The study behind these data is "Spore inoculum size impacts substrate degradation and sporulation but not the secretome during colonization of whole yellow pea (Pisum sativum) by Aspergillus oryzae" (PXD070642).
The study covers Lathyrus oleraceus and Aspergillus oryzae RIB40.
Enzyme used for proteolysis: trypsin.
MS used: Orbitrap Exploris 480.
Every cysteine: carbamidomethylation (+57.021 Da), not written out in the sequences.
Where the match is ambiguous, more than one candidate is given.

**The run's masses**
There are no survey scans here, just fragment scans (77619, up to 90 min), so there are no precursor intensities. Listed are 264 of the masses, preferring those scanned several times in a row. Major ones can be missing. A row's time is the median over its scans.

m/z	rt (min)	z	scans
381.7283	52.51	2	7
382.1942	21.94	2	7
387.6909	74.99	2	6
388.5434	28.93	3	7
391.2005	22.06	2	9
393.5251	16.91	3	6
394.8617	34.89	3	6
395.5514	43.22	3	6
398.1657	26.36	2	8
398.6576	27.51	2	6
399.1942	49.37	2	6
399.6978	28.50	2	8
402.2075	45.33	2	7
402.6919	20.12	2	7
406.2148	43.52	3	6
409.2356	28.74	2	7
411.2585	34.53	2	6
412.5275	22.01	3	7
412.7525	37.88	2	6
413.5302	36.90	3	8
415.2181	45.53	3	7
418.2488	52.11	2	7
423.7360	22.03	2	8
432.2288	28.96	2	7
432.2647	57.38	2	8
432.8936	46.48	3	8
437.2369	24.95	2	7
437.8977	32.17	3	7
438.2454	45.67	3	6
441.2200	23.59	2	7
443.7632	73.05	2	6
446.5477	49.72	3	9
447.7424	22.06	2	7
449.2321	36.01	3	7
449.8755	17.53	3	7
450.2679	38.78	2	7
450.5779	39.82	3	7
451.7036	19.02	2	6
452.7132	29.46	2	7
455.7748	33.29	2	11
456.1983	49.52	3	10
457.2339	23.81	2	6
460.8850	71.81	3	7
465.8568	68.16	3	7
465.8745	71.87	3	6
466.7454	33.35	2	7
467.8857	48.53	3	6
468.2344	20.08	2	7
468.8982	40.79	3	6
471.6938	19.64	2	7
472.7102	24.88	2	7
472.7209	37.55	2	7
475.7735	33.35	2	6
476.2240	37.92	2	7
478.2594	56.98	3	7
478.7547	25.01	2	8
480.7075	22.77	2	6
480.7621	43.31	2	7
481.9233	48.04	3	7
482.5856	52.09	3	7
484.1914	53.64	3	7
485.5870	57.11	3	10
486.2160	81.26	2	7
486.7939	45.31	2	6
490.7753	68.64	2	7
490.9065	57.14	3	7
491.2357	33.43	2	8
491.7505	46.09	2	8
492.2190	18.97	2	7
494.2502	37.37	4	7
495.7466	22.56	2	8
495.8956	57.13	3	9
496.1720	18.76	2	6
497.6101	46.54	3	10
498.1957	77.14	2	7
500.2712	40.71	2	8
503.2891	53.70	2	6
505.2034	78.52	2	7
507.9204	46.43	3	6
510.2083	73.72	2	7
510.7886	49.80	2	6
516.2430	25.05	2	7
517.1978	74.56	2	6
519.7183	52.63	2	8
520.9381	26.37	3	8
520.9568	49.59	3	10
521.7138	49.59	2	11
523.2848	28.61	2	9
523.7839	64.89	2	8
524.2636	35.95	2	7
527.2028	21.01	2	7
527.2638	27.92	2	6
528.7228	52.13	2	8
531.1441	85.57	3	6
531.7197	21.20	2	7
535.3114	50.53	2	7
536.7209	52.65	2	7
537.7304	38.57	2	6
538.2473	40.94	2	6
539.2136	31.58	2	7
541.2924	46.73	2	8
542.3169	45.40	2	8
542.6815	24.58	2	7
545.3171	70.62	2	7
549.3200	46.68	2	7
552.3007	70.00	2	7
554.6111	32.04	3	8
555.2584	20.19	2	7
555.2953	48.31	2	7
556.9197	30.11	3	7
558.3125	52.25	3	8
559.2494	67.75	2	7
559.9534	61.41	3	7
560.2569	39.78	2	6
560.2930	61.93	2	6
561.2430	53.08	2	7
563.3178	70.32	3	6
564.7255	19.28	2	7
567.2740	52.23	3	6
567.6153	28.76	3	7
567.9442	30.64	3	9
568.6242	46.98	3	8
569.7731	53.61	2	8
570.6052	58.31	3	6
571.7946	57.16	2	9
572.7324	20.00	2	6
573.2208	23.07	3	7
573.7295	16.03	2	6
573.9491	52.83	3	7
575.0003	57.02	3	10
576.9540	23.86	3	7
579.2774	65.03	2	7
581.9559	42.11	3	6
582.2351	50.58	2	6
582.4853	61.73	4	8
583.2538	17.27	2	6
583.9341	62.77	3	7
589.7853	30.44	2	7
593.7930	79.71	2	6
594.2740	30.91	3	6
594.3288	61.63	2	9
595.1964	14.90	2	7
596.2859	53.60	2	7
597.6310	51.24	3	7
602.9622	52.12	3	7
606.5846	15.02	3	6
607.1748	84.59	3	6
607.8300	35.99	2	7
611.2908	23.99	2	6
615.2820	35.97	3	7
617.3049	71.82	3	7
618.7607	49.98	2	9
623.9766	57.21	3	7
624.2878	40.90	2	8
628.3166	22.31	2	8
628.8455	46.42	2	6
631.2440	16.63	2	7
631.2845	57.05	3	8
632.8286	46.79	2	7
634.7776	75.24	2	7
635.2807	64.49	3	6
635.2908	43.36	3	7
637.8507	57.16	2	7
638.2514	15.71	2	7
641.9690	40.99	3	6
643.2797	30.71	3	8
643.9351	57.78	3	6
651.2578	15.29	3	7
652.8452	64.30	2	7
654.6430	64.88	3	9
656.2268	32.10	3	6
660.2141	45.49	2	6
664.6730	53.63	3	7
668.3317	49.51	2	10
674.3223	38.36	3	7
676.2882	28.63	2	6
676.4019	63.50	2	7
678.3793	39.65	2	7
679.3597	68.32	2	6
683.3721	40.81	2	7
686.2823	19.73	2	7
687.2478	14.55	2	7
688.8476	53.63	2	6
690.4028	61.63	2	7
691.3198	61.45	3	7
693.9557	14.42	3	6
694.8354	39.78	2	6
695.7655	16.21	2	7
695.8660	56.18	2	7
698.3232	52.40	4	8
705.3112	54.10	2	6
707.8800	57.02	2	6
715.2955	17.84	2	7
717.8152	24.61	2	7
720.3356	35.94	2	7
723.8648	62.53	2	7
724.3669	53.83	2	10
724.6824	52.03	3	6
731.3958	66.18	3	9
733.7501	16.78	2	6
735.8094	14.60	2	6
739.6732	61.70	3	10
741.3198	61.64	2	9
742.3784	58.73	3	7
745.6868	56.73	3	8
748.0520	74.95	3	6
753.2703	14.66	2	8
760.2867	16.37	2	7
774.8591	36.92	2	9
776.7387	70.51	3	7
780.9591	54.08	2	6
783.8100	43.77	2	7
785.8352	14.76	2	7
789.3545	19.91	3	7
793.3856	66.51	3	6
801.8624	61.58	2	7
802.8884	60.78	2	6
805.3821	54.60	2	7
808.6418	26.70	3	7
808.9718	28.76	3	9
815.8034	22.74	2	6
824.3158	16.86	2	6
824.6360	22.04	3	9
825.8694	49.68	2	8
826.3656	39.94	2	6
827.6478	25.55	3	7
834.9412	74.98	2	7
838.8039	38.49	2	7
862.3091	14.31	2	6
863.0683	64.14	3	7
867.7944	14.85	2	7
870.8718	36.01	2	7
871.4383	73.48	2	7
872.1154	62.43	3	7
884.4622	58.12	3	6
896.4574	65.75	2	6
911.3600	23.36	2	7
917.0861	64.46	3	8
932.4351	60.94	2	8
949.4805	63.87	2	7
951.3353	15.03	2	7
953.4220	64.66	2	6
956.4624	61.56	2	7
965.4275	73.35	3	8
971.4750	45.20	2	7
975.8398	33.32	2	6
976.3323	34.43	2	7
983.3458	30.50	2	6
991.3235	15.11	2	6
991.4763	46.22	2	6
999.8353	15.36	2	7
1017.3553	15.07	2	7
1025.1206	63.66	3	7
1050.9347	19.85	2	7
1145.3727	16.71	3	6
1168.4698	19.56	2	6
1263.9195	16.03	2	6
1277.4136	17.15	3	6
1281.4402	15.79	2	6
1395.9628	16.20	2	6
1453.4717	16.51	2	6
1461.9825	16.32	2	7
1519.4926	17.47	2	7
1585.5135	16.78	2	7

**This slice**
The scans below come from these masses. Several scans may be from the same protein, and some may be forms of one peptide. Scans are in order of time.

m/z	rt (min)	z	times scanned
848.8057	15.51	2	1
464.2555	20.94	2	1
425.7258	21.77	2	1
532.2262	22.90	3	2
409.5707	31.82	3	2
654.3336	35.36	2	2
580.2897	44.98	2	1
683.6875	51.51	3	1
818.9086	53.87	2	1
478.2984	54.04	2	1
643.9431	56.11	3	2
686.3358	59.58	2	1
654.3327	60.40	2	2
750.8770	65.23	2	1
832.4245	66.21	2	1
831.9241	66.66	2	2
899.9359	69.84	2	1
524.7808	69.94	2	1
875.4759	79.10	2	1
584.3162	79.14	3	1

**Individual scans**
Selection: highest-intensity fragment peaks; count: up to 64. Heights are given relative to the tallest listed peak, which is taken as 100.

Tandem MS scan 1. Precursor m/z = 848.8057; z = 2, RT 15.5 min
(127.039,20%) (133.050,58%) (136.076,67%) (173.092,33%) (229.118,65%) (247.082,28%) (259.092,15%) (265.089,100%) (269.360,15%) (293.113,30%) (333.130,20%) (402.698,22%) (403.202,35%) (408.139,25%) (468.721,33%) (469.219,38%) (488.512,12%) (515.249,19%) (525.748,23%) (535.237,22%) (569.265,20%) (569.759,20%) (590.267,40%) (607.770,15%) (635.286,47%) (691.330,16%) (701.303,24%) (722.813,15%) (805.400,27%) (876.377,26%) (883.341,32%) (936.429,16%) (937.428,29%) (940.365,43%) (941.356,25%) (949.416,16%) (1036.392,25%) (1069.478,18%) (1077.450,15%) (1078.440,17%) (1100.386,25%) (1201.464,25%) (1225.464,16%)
Peak assignments: 136.076 (Imm-Y), 293.113 (b2), 408.139 (b3), 883.341 (y7), 940.365 (y8), 1036.392 (y9-CH4SO), 1100.386 (y9)
Ranking:
1. YEDSTCGGTM(ox)ENCR as its M+1 isotope [85%]
Protein: Neutral ceramidase (AO090001000449, Q2UN98)

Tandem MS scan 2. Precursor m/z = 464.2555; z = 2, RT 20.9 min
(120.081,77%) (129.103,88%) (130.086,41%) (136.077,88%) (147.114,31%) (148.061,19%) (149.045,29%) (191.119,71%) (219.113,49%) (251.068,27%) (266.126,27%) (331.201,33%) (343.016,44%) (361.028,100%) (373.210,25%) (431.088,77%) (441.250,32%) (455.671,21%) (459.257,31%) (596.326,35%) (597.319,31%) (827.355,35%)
Peak assignments: 120.081 (Imm-F), 129.103 (y1-H2O), 130.086 (y1-NH3), 147.114 (y1), 191.119 (a2), 219.113 (b2), 266.126 (int. HQ), 331.201 (y3), 441.250 (y4-H2O), 459.257 (y4), 596.326 (y5), 597.319 (b5)
Ranking:
1. AFIHQPSK [99%]
Protein: Neutral ceramidase (AO090001000449, Q2UN98)

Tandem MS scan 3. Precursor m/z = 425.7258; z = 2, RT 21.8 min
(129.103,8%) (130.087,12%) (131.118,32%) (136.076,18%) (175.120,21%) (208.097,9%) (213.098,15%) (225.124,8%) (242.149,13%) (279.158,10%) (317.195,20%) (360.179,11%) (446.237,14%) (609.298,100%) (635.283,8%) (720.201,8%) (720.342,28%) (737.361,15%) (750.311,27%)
Peak assignments: 136.076 (Imm-Y), 175.120 (y1), 225.124 (b2-NH3), 242.149 (b2), 317.195 (y3), 360.179 (y6-H2O++), 446.237 (y4), 609.298 (y5), 720.342 (y6-NH3), 737.361 (y6)
Ranking:
1. LQYEAAR [99%]
Protein: Neutral ceramidase (AO090001000449, Q2UN98)

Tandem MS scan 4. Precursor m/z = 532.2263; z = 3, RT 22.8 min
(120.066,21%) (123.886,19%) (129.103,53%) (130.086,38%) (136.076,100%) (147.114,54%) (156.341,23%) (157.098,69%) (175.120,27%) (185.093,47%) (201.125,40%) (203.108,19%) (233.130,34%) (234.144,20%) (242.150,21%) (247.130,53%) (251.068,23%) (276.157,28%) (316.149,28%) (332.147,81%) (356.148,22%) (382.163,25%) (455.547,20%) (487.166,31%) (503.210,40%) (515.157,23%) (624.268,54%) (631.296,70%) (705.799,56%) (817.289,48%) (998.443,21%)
Peak assignments: 129.103 (y1-H2O), 130.086 (y1-NH3), 136.076 (Imm-Y), 147.114 (y1), 157.098 (a2), 185.093 (b2), 276.157 (y2), 316.149 (y5++), 356.148 (int. PEE), 624.268 (y10++), 631.296 (y5), 705.799 (y11++)
Ranking:
1. SPYSYDHNPEEEK [90%]
Protein: Neutral ceramidase (AO090001000449, Q2UN98)

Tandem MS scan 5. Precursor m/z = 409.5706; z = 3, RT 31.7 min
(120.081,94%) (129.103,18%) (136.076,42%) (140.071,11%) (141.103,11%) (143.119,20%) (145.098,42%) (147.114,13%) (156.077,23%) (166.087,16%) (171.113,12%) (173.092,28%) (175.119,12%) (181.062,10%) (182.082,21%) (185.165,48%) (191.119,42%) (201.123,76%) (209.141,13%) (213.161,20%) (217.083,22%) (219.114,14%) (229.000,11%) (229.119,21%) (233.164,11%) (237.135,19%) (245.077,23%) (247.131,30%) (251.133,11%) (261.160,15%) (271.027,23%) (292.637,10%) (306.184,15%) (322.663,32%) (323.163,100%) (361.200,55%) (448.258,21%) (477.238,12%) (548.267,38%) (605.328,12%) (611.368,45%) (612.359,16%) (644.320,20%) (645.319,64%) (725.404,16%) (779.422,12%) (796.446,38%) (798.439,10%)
Peak assignments: 120.081 (Imm-F), 129.103 (y1-H2O), 147.114 (y1), 191.119 (a2), 219.114 (b2), 306.184 (y5++), 448.258 (y8++), 611.368 (y5), 725.404 (y6), 779.422 (y7-NH3), 796.446 (y7)
Ranking:
1. AFIVANPNRPK [99%]
Protein: Neutral ceramidase (AO090001000449, Q2UN98)

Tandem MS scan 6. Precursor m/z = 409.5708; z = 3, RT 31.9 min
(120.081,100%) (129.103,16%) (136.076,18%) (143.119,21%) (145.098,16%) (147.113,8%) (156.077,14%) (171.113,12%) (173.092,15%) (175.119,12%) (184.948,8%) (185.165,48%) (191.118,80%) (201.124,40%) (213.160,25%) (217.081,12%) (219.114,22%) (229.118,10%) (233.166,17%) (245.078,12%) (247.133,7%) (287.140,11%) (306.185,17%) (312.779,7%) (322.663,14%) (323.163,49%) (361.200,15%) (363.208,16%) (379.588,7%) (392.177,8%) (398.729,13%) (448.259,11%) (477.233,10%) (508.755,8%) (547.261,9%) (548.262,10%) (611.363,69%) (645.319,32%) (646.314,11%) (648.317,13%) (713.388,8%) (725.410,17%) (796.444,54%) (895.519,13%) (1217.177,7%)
Same precursor as scan 5 and at about the same time. The peaks in common include that scan's b2, y1, y5, y5++, y6, y7 and y8++.
Peak assignments: 120.081 (Imm-F), 129.103 (y1-H2O), 143.119 (int. VA-CO), 147.113 (y1), 171.113 (int. VA), 185.165 (int. IV-CO), 191.118 (a2), 213.160 (int. IV), 219.114 (b2), 306.185 (y5++), 363.208 (y6++), 398.729 (y7++), 448.259 (y8++), 611.363 (y5), 725.410 (y6), 796.444 (y7), 895.519 (y8)
Ranking:
1. AFIVANPNRPK [99%]
Protein: Neutral ceramidase (AO090001000449, Q2UN98)

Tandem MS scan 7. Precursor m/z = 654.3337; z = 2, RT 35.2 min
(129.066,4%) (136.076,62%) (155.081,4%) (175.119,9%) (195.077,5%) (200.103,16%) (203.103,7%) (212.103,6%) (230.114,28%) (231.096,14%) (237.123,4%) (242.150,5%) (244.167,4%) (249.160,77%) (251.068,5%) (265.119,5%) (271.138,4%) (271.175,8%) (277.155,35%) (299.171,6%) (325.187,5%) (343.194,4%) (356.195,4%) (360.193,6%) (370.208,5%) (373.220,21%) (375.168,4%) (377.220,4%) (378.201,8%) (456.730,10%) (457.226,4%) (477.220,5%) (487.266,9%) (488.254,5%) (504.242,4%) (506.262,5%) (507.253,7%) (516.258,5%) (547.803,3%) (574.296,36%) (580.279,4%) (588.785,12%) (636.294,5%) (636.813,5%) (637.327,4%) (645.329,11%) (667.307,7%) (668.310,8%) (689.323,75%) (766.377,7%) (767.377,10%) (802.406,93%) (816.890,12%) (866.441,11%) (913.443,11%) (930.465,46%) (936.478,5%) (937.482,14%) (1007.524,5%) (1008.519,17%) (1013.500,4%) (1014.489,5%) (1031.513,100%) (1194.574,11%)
Peak assignments: 136.076 (Imm-Y), 175.119 (y1), 212.103 (int. NP), 230.114 (int. TQ), 237.123 (int. YT-CO), 242.150 (int. QL), 249.160 (a2), 265.119 (int. YT), 277.155 (b2), 356.195 (y3-NH3), 360.193 (b3-H2O), 373.220 (y3), 378.201 (b3), 456.730 (y8-H2O++), 457.226 (y8-NH3++), 487.266 (y4), 488.254 (b4-H2O), 506.262 (b4), 507.253 (y9-H2O++), 516.258 (y9++), 574.296 (y5), 588.785 (y10-H2O++), 645.329 (p-H2O++), 689.323 (y6), 802.406 (y7), 913.443 (y8-NH3), 930.465 (y8), 1013.500 (y9-H2O), 1014.489 (b9-H2O), 1031.513 (y9), 1194.574 (y10)
Ranking:
1. LYTQLDSNPTR [99%]
Protein: Neutral ceramidase (AO090001000449, Q2UN98)
Probable second peptide in the scan: AGAVAAVVYNNEK, charge 2, m/z 653.34; its peaks: 129.066 (b2), 200.103 (b3), 299.171 (b4), 370.208 (b5), 504.242 (y4), 667.307 (y5), 766.377 (y6), 936.478 (y8), 1007.524 (y9)

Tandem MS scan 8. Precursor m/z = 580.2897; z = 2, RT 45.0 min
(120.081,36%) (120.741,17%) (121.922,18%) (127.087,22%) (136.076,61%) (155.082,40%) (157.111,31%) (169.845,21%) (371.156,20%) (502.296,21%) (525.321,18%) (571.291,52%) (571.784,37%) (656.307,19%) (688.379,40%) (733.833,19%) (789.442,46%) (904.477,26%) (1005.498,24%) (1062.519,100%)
Peak assignments: 127.087 (a2), 155.082 (b2), 371.156 (b4), 502.296 (y4), 571.291 (p-H2O++), 571.784 (p-NH3++), 688.379 (y5), 1005.498 (y8), 1062.519 (y9)
Ranking:
1. PGTDTWEVVR [99%]
Protein: Neutral ceramidase (AO090001000449, Q2UN98)

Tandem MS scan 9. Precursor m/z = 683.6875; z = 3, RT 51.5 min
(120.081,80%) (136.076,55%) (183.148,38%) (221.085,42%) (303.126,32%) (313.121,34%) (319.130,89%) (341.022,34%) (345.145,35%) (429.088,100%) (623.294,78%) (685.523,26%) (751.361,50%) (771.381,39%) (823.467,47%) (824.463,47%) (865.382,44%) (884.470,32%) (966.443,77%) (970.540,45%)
Peak assignments: 120.081 (Imm-F), 136.076 (Imm-Y), 623.294 (y5), 751.361 (y6), 823.467 (b8), 824.463 (b8 isotope), 865.382 (y7), 966.443 (y8), 970.540 (b9)
Ranking:
1. VANKPLAEFITNQGNNYR [90%]
Protein: feruloyl esterase (AO090701000644, Q2U7Y9)

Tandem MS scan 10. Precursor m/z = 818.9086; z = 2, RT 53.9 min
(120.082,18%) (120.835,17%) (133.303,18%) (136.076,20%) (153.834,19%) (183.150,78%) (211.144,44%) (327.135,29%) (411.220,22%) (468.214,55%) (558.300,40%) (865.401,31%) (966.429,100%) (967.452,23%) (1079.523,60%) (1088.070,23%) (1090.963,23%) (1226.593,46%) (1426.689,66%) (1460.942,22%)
Relative to scan 9, the neutral mass is about 412.24 Da lighter. Shared peaks include that scan's y7 and y8. Shifted by that mass: scan 9's b8 to 411.220 (b4 here), b9 to 558.300 (b5 here).
Peak assignments: 120.082 (Imm-F), 136.076 (Imm-Y), 183.150 (a2), 211.144 (b2), 411.220 (b4), 558.300 (b5), 865.401 (y7), 966.429 (y8), 1079.523 (y9), 1226.593 (y10), 1426.689 (y12)
Ranking:
1. PLAEFITNQGNNYR [90%]
Protein: feruloyl esterase (AO090701000644, Q2U7Y9)

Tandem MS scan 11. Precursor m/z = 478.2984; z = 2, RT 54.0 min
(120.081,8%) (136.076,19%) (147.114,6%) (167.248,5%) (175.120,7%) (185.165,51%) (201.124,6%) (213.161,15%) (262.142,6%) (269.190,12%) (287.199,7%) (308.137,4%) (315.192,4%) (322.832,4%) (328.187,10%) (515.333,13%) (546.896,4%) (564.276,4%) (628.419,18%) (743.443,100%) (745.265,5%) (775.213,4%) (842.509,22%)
Peak assignments: 175.120 (y1), 185.165 (a2), 213.161 (b2), 328.187 (b3), 515.333 (y4), 628.419 (y5), 743.443 (y6), 842.509 (y7)
Ranking:
1. IVDIQVLR [99%]
Protein: Neutral ceramidase (AO090001000449, Q2UN98)

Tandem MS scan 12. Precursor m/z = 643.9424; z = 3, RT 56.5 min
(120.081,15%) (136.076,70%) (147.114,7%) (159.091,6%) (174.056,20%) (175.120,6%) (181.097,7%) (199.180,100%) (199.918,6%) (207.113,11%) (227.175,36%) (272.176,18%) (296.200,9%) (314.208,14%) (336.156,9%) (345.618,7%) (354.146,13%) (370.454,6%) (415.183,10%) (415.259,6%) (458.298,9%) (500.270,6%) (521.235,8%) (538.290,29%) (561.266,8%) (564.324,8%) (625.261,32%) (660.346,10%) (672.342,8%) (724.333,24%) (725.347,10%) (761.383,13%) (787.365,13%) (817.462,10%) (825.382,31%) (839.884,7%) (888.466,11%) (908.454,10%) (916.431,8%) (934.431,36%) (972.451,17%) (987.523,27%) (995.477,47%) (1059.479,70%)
Peak assignments: none made
Ranking: no peptide assigned
A peptide near this m/z would explain some peaks: LISFTVTDSM(ox)R, charge 2, m/z 643.33; its peaks: 175.120 (y1), 227.175 (b2), 314.208 (b3), 625.261 (y5), 724.333 (y6), 825.382 (y7), 972.451 (y8), 1059.479 (y9)

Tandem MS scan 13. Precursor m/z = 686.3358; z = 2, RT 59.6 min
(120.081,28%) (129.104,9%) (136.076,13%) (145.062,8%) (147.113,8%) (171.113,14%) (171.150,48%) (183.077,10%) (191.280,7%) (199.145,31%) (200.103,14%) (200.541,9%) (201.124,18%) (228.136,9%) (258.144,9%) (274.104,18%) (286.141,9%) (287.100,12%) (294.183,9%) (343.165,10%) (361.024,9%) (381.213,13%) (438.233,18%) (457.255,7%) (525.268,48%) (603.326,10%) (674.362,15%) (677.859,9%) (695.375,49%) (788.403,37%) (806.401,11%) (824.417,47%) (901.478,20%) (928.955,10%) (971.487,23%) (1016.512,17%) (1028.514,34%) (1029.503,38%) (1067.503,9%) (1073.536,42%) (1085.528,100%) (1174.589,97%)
Peak assignments: 120.081 (Imm-F), 129.104 (y1-H2O), 145.062 (a2), 147.113 (y1), 171.113 (int. IG), 201.124 (int. IS), 228.136 (int. IGG), 258.144 (a3), 286.141 (b3), 294.183 (y2), 343.165 (b4), 381.213 (y3), 438.233 (y4), 525.268 (y5), 695.375 (y7), 806.401 (y8-H2O), 824.417 (y8), 971.487 (y9), 1028.514 (y10), 1085.528 (y11)
Ranking:
1. GDIGGFEGISGSFK as its M+1 isotope [99%]
Protein: Neutral ceramidase (AO090001000449, Q2UN98)

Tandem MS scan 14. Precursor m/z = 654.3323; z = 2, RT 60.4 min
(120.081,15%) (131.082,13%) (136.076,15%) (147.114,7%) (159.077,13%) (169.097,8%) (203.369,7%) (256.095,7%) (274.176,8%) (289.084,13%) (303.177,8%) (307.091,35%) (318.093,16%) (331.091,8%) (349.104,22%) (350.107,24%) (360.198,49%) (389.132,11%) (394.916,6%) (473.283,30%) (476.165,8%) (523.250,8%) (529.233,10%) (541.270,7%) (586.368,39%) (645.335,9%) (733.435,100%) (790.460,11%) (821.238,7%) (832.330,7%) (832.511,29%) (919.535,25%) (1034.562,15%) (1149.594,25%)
Peak assignments: 120.081 (Imm-F), 131.082 (a2), 159.077 (b2), 256.095 (b3-H2O), 303.177 (y3), 318.093 (int. SDD), 360.198 (y4), 389.132 (b4), 473.283 (y5), 476.165 (b5), 586.368 (y6), 645.335 (p-H2O++), 733.435 (y7), 832.511 (y8), 919.535 (y9), 1034.562 (y10), 1149.594 (y11)
Ranking:
1. ASDDSVFLLGAGR [99%]
Protein: Neutral ceramidase (AO090001000449, Q2UN98)

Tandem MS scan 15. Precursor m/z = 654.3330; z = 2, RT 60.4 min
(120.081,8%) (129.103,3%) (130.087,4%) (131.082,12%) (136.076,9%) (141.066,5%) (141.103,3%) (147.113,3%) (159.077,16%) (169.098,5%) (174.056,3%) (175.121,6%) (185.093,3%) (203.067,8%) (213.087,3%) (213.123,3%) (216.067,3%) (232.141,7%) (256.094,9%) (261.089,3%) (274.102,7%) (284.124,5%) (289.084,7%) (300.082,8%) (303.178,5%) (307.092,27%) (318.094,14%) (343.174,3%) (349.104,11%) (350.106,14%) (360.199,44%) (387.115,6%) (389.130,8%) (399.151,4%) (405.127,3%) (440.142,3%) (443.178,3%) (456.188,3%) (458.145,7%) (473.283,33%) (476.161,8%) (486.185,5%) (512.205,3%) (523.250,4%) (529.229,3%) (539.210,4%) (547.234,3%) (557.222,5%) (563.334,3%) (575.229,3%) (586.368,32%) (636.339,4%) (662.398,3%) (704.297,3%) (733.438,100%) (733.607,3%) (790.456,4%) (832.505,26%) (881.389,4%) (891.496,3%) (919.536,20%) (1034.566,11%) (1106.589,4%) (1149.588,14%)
Same precursor as scan 14 and at about the same time. The peaks in common include that scan's y4, y5, y6, y7, y8, y9, y10 and y11.
Peak assignments: 120.081 (Imm-F), 131.082 (a2), 141.066 (b2-H2O), 159.077 (b2), 175.121 (y1), 203.067 (int. SD), 232.141 (y2), 256.094 (b3-H2O), 274.102 (b3), 300.082 (int. SDD-H2O), 303.178 (y3), 318.094 (int. SDD), 343.174 (y4-NH3), 360.199 (y4), 389.130 (b4), 405.127 (int. SDDS), 473.283 (y5), 476.161 (b5), 547.234 (a6), 557.222 (b6-H2O), 575.229 (b6), 586.368 (y6), 704.297 (b7-H2O), 733.438 (y7), 832.505 (y8), 919.536 (y9), 1034.566 (y10), 1149.588 (y11)
Ranking:
1. ASDDSVFLLGAGR [99%]
Protein: Neutral ceramidase (AO090001000449, Q2UN98)

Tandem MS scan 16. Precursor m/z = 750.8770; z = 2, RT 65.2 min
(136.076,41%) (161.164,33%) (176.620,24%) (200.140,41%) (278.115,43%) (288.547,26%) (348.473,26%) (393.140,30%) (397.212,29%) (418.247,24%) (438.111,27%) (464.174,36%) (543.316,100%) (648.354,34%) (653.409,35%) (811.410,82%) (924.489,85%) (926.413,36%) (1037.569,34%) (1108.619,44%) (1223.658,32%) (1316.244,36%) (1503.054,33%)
Peak assignments: 136.076 (Imm-Y), 278.115 (b2), 393.140 (b3), 397.212 (y4-NH3), 464.174 (b4), 648.354 (y6), 811.410 (y7), 924.489 (y8), 1037.569 (y9), 1108.619 (y10), 1223.658 (y11)
Ranking:
1. NYDAILYAYAAPR [99%]
Protein: feruloyl esterase (AO090701000644, Q2U7Y9)

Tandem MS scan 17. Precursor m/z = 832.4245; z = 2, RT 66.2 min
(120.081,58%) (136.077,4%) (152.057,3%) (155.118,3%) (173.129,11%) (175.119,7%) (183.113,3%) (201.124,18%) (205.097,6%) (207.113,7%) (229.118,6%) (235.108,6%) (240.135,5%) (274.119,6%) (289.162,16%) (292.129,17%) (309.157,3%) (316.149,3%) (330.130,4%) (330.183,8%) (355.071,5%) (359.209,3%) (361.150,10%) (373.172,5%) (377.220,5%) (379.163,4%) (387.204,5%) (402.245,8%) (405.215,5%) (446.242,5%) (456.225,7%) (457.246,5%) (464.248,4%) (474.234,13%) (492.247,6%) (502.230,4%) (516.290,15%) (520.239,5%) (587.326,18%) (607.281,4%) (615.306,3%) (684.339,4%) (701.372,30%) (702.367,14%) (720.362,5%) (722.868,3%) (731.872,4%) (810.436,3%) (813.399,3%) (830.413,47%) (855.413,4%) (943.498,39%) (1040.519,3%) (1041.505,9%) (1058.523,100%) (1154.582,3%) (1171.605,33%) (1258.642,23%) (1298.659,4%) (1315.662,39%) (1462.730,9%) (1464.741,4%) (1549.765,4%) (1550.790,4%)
Peak assignments: 120.081 (Imm-F), 173.129 (a2), 175.119 (y1), 183.113 (b2-H2O), 201.124 (b2), 205.097 (int. FG), 207.113 (int. SF-CO), 229.118 (int. ID), 235.108 (int. SF), 274.119 (int. SFG-H2O), 289.162 (y2), 292.129 (int. SFG), 316.149 (int. SID), 330.183 (b3-H2O), 373.172 (int. GSID), 377.220 (a4), 379.163 (int. SFGS), 387.204 (b4-H2O), 402.245 (y3), 405.215 (b4), 464.248 (a5), 474.234 (b5-H2O), 492.247 (b5), 516.290 (y4), 587.326 (y5), 684.339 (y6-NH3), 701.372 (y6), 720.362 (b7), 722.868 (y13-H2O++), 731.872 (y13++), 830.413 (y7), 943.498 (y8), 1040.519 (y9-H2O), 1041.505 (y9-NH3), 1058.523 (y9), 1154.582 (y10-NH3), 1171.605 (y10), 1258.642 (y11), 1315.662 (y12), 1462.730 (y13), 1549.765 (y14)
Ranking:
1. LSFGSIDLENANINR as its M+1 isotope [99%]
Protein: Neutral ceramidase (AO090001000449, Q2UN98)

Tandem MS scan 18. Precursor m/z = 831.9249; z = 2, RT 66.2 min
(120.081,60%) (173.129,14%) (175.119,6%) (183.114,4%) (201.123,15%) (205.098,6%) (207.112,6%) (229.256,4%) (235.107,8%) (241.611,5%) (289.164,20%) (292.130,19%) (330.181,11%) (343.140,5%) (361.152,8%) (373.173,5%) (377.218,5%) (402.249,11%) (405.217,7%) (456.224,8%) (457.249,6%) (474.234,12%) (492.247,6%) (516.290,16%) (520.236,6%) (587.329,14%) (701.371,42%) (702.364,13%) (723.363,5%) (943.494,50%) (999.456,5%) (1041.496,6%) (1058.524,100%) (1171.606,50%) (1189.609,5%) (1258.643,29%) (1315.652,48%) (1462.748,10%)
Peak assignments: 120.081 (Imm-F), 173.129 (a2), 175.119 (y1), 183.114 (b2-H2O), 201.123 (b2), 205.098 (int. FG), 207.112 (int. SF-CO), 235.107 (int. SF), 289.164 (y2), 292.130 (int. SFG), 330.181 (b3-H2O), 373.173 (int. GSID), 377.218 (a4), 402.249 (y3), 405.217 (b4), 474.234 (b5-H2O), 492.247 (b5), 516.290 (y4), 587.329 (y5), 701.371 (y6), 723.363 (y13-NH3++), 943.494 (y8), 1041.496 (y9-NH3), 1058.524 (y9), 1171.606 (y10), 1258.643 (y11), 1315.652 (y12), 1462.748 (y13)
Ranking:
1. LSFGSIDLENANINR [99%]
Protein: Neutral ceramidase (AO090001000449, Q2UN98)

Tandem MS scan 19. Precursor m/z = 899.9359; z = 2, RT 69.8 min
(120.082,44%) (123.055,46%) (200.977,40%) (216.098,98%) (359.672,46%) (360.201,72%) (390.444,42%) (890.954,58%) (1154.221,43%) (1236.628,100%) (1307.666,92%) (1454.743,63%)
Peak assignments: 120.082 (Imm-F), 216.098 (b2), 360.201 (y4), 1236.628 (y12), 1307.666 (y13), 1454.743 (y14)
Ranking:
1. NTEFASDDSVFLLGAGR [90%]
Protein: Neutral ceramidase (AO090001000449, Q2UN98)

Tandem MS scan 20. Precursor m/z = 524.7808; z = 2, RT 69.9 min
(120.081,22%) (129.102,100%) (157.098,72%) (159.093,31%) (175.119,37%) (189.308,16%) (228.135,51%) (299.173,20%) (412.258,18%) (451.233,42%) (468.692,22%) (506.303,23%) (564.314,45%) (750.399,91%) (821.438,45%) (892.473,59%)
Peak assignments: 120.081 (Imm-F), 129.102 (a2), 157.098 (b2), 159.093 (Imm-W), 175.119 (y1), 228.135 (b3), 299.173 (b4), 451.233 (y3), 564.314 (y4), 750.399 (y5), 821.438 (y6), 892.473 (y7)
Ranking:
1. GVAAWLFER [99%]
Protein: Neutral ceramidase (AO090001000449, Q2UN98)

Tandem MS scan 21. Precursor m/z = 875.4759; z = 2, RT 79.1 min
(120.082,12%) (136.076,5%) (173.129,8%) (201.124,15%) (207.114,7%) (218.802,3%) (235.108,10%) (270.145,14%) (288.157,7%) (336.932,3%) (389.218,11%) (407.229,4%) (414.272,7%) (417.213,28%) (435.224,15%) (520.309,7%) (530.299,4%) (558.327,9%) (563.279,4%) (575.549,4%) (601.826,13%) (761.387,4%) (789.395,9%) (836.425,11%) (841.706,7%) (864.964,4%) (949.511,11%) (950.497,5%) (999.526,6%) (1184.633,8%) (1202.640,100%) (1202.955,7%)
Peak assignments: 120.082 (Imm-F), 136.076 (Imm-Y), 173.129 (a2), 201.124 (b2), 207.114 (int. SF-CO), 235.108 (int. SF), 270.145 (b3-H2O), 288.157 (b3), 407.229 (a4), 414.272 (y4), 417.213 (b4-H2O), 435.224 (b4), 530.299 (b5-H2O), 558.327 (y6), 601.826 (y12++), 836.425 (y8), 949.511 (y9), 1184.633 (y12-H2O), 1202.640 (y12)
Ranking:
1. SLSFIPGVLYDGSPIGK [99%]
Protein: Neutral ceramidase (AO090001000449, Q2UN98)

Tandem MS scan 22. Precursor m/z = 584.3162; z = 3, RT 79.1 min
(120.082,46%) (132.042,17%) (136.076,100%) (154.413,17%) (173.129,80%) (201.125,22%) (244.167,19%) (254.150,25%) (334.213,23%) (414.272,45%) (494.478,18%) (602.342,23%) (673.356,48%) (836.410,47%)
Peak assignments: 120.082 (Imm-F), 136.076 (Imm-Y), 173.129 (a2), 201.125 (b2), 254.150 (int. PGV), 414.272 (y4), 673.356 (y7), 836.410 (y8)
Ranking:
1. SLSFIPGVLYDGSPIGK as its M+1 isotope [90%]
Protein: Neutral ceramidase (AO090001000449, Q2UN98)

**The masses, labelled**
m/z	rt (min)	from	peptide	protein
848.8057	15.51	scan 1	YEDSTCGGTM(ox)ENCR as its M+1 isotope	Neutral ceramidase (Q2UN98)
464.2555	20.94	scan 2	AFIHQPSK	Neutral ceramidase (Q2UN98)
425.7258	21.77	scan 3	LQYEAAR	Neutral ceramidase (Q2UN98)
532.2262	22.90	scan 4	SPYSYDHNPEEEK	Neutral ceramidase (Q2UN98)
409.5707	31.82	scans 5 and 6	AFIVANPNRPK	Neutral ceramidase (Q2UN98)
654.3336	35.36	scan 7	LYTQLDSNPTR	Neutral ceramidase (Q2UN98)
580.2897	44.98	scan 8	PGTDTWEVVR	Neutral ceramidase (Q2UN98)
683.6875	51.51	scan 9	VANKPLAEFITNQGNNYR	feruloyl esterase (Q2U7Y9)
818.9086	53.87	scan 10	PLAEFITNQGNNYR	feruloyl esterase (Q2U7Y9)
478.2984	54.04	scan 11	IVDIQVLR	Neutral ceramidase (Q2UN98)
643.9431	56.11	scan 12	not assigned	-
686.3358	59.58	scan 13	GDIGGFEGISGSFK as its M+1 isotope	Neutral ceramidase (Q2UN98)
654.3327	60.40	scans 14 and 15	ASDDSVFLLGAGR	Neutral ceramidase (Q2UN98)
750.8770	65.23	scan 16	NYDAILYAYAAPR	feruloyl esterase (Q2U7Y9)
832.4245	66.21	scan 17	LSFGSIDLENANINR as its M+1 isotope	Neutral ceramidase (Q2UN98)
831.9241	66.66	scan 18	LSFGSIDLENANINR	Neutral ceramidase (Q2UN98)
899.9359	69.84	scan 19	NTEFASDDSVFLLGAGR	Neutral ceramidase (Q2UN98)
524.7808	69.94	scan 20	GVAAWLFER	Neutral ceramidase (Q2UN98)
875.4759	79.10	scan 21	SLSFIPGVLYDGSPIGK	Neutral ceramidase (Q2UN98)
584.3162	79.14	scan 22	SLSFIPGVLYDGSPIGK as its M+1 isotope	Neutral ceramidase (Q2UN98)

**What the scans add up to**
- Scans 1, 2, 3, 4, 5, 6, 7, 8, 11, 13, 14, 15, 17, 18, 19, 20, 21 and 22: 14 peptides of Neutral ceramidase (AO090001000449, Q2UN98). These scans cover residues 46-62, 95-105, 200-227, 278-286, 329-342, 364-370, 372-382, 455-462, 490-497, 609-625, 672-681 and 741-754 of its 758 residues.
- Scans 9, 10 and 16: 3 peptides of feruloyl esterase (AO090701000644, Q2U7Y9). These scans cover residues 190-220 of its 306 residues.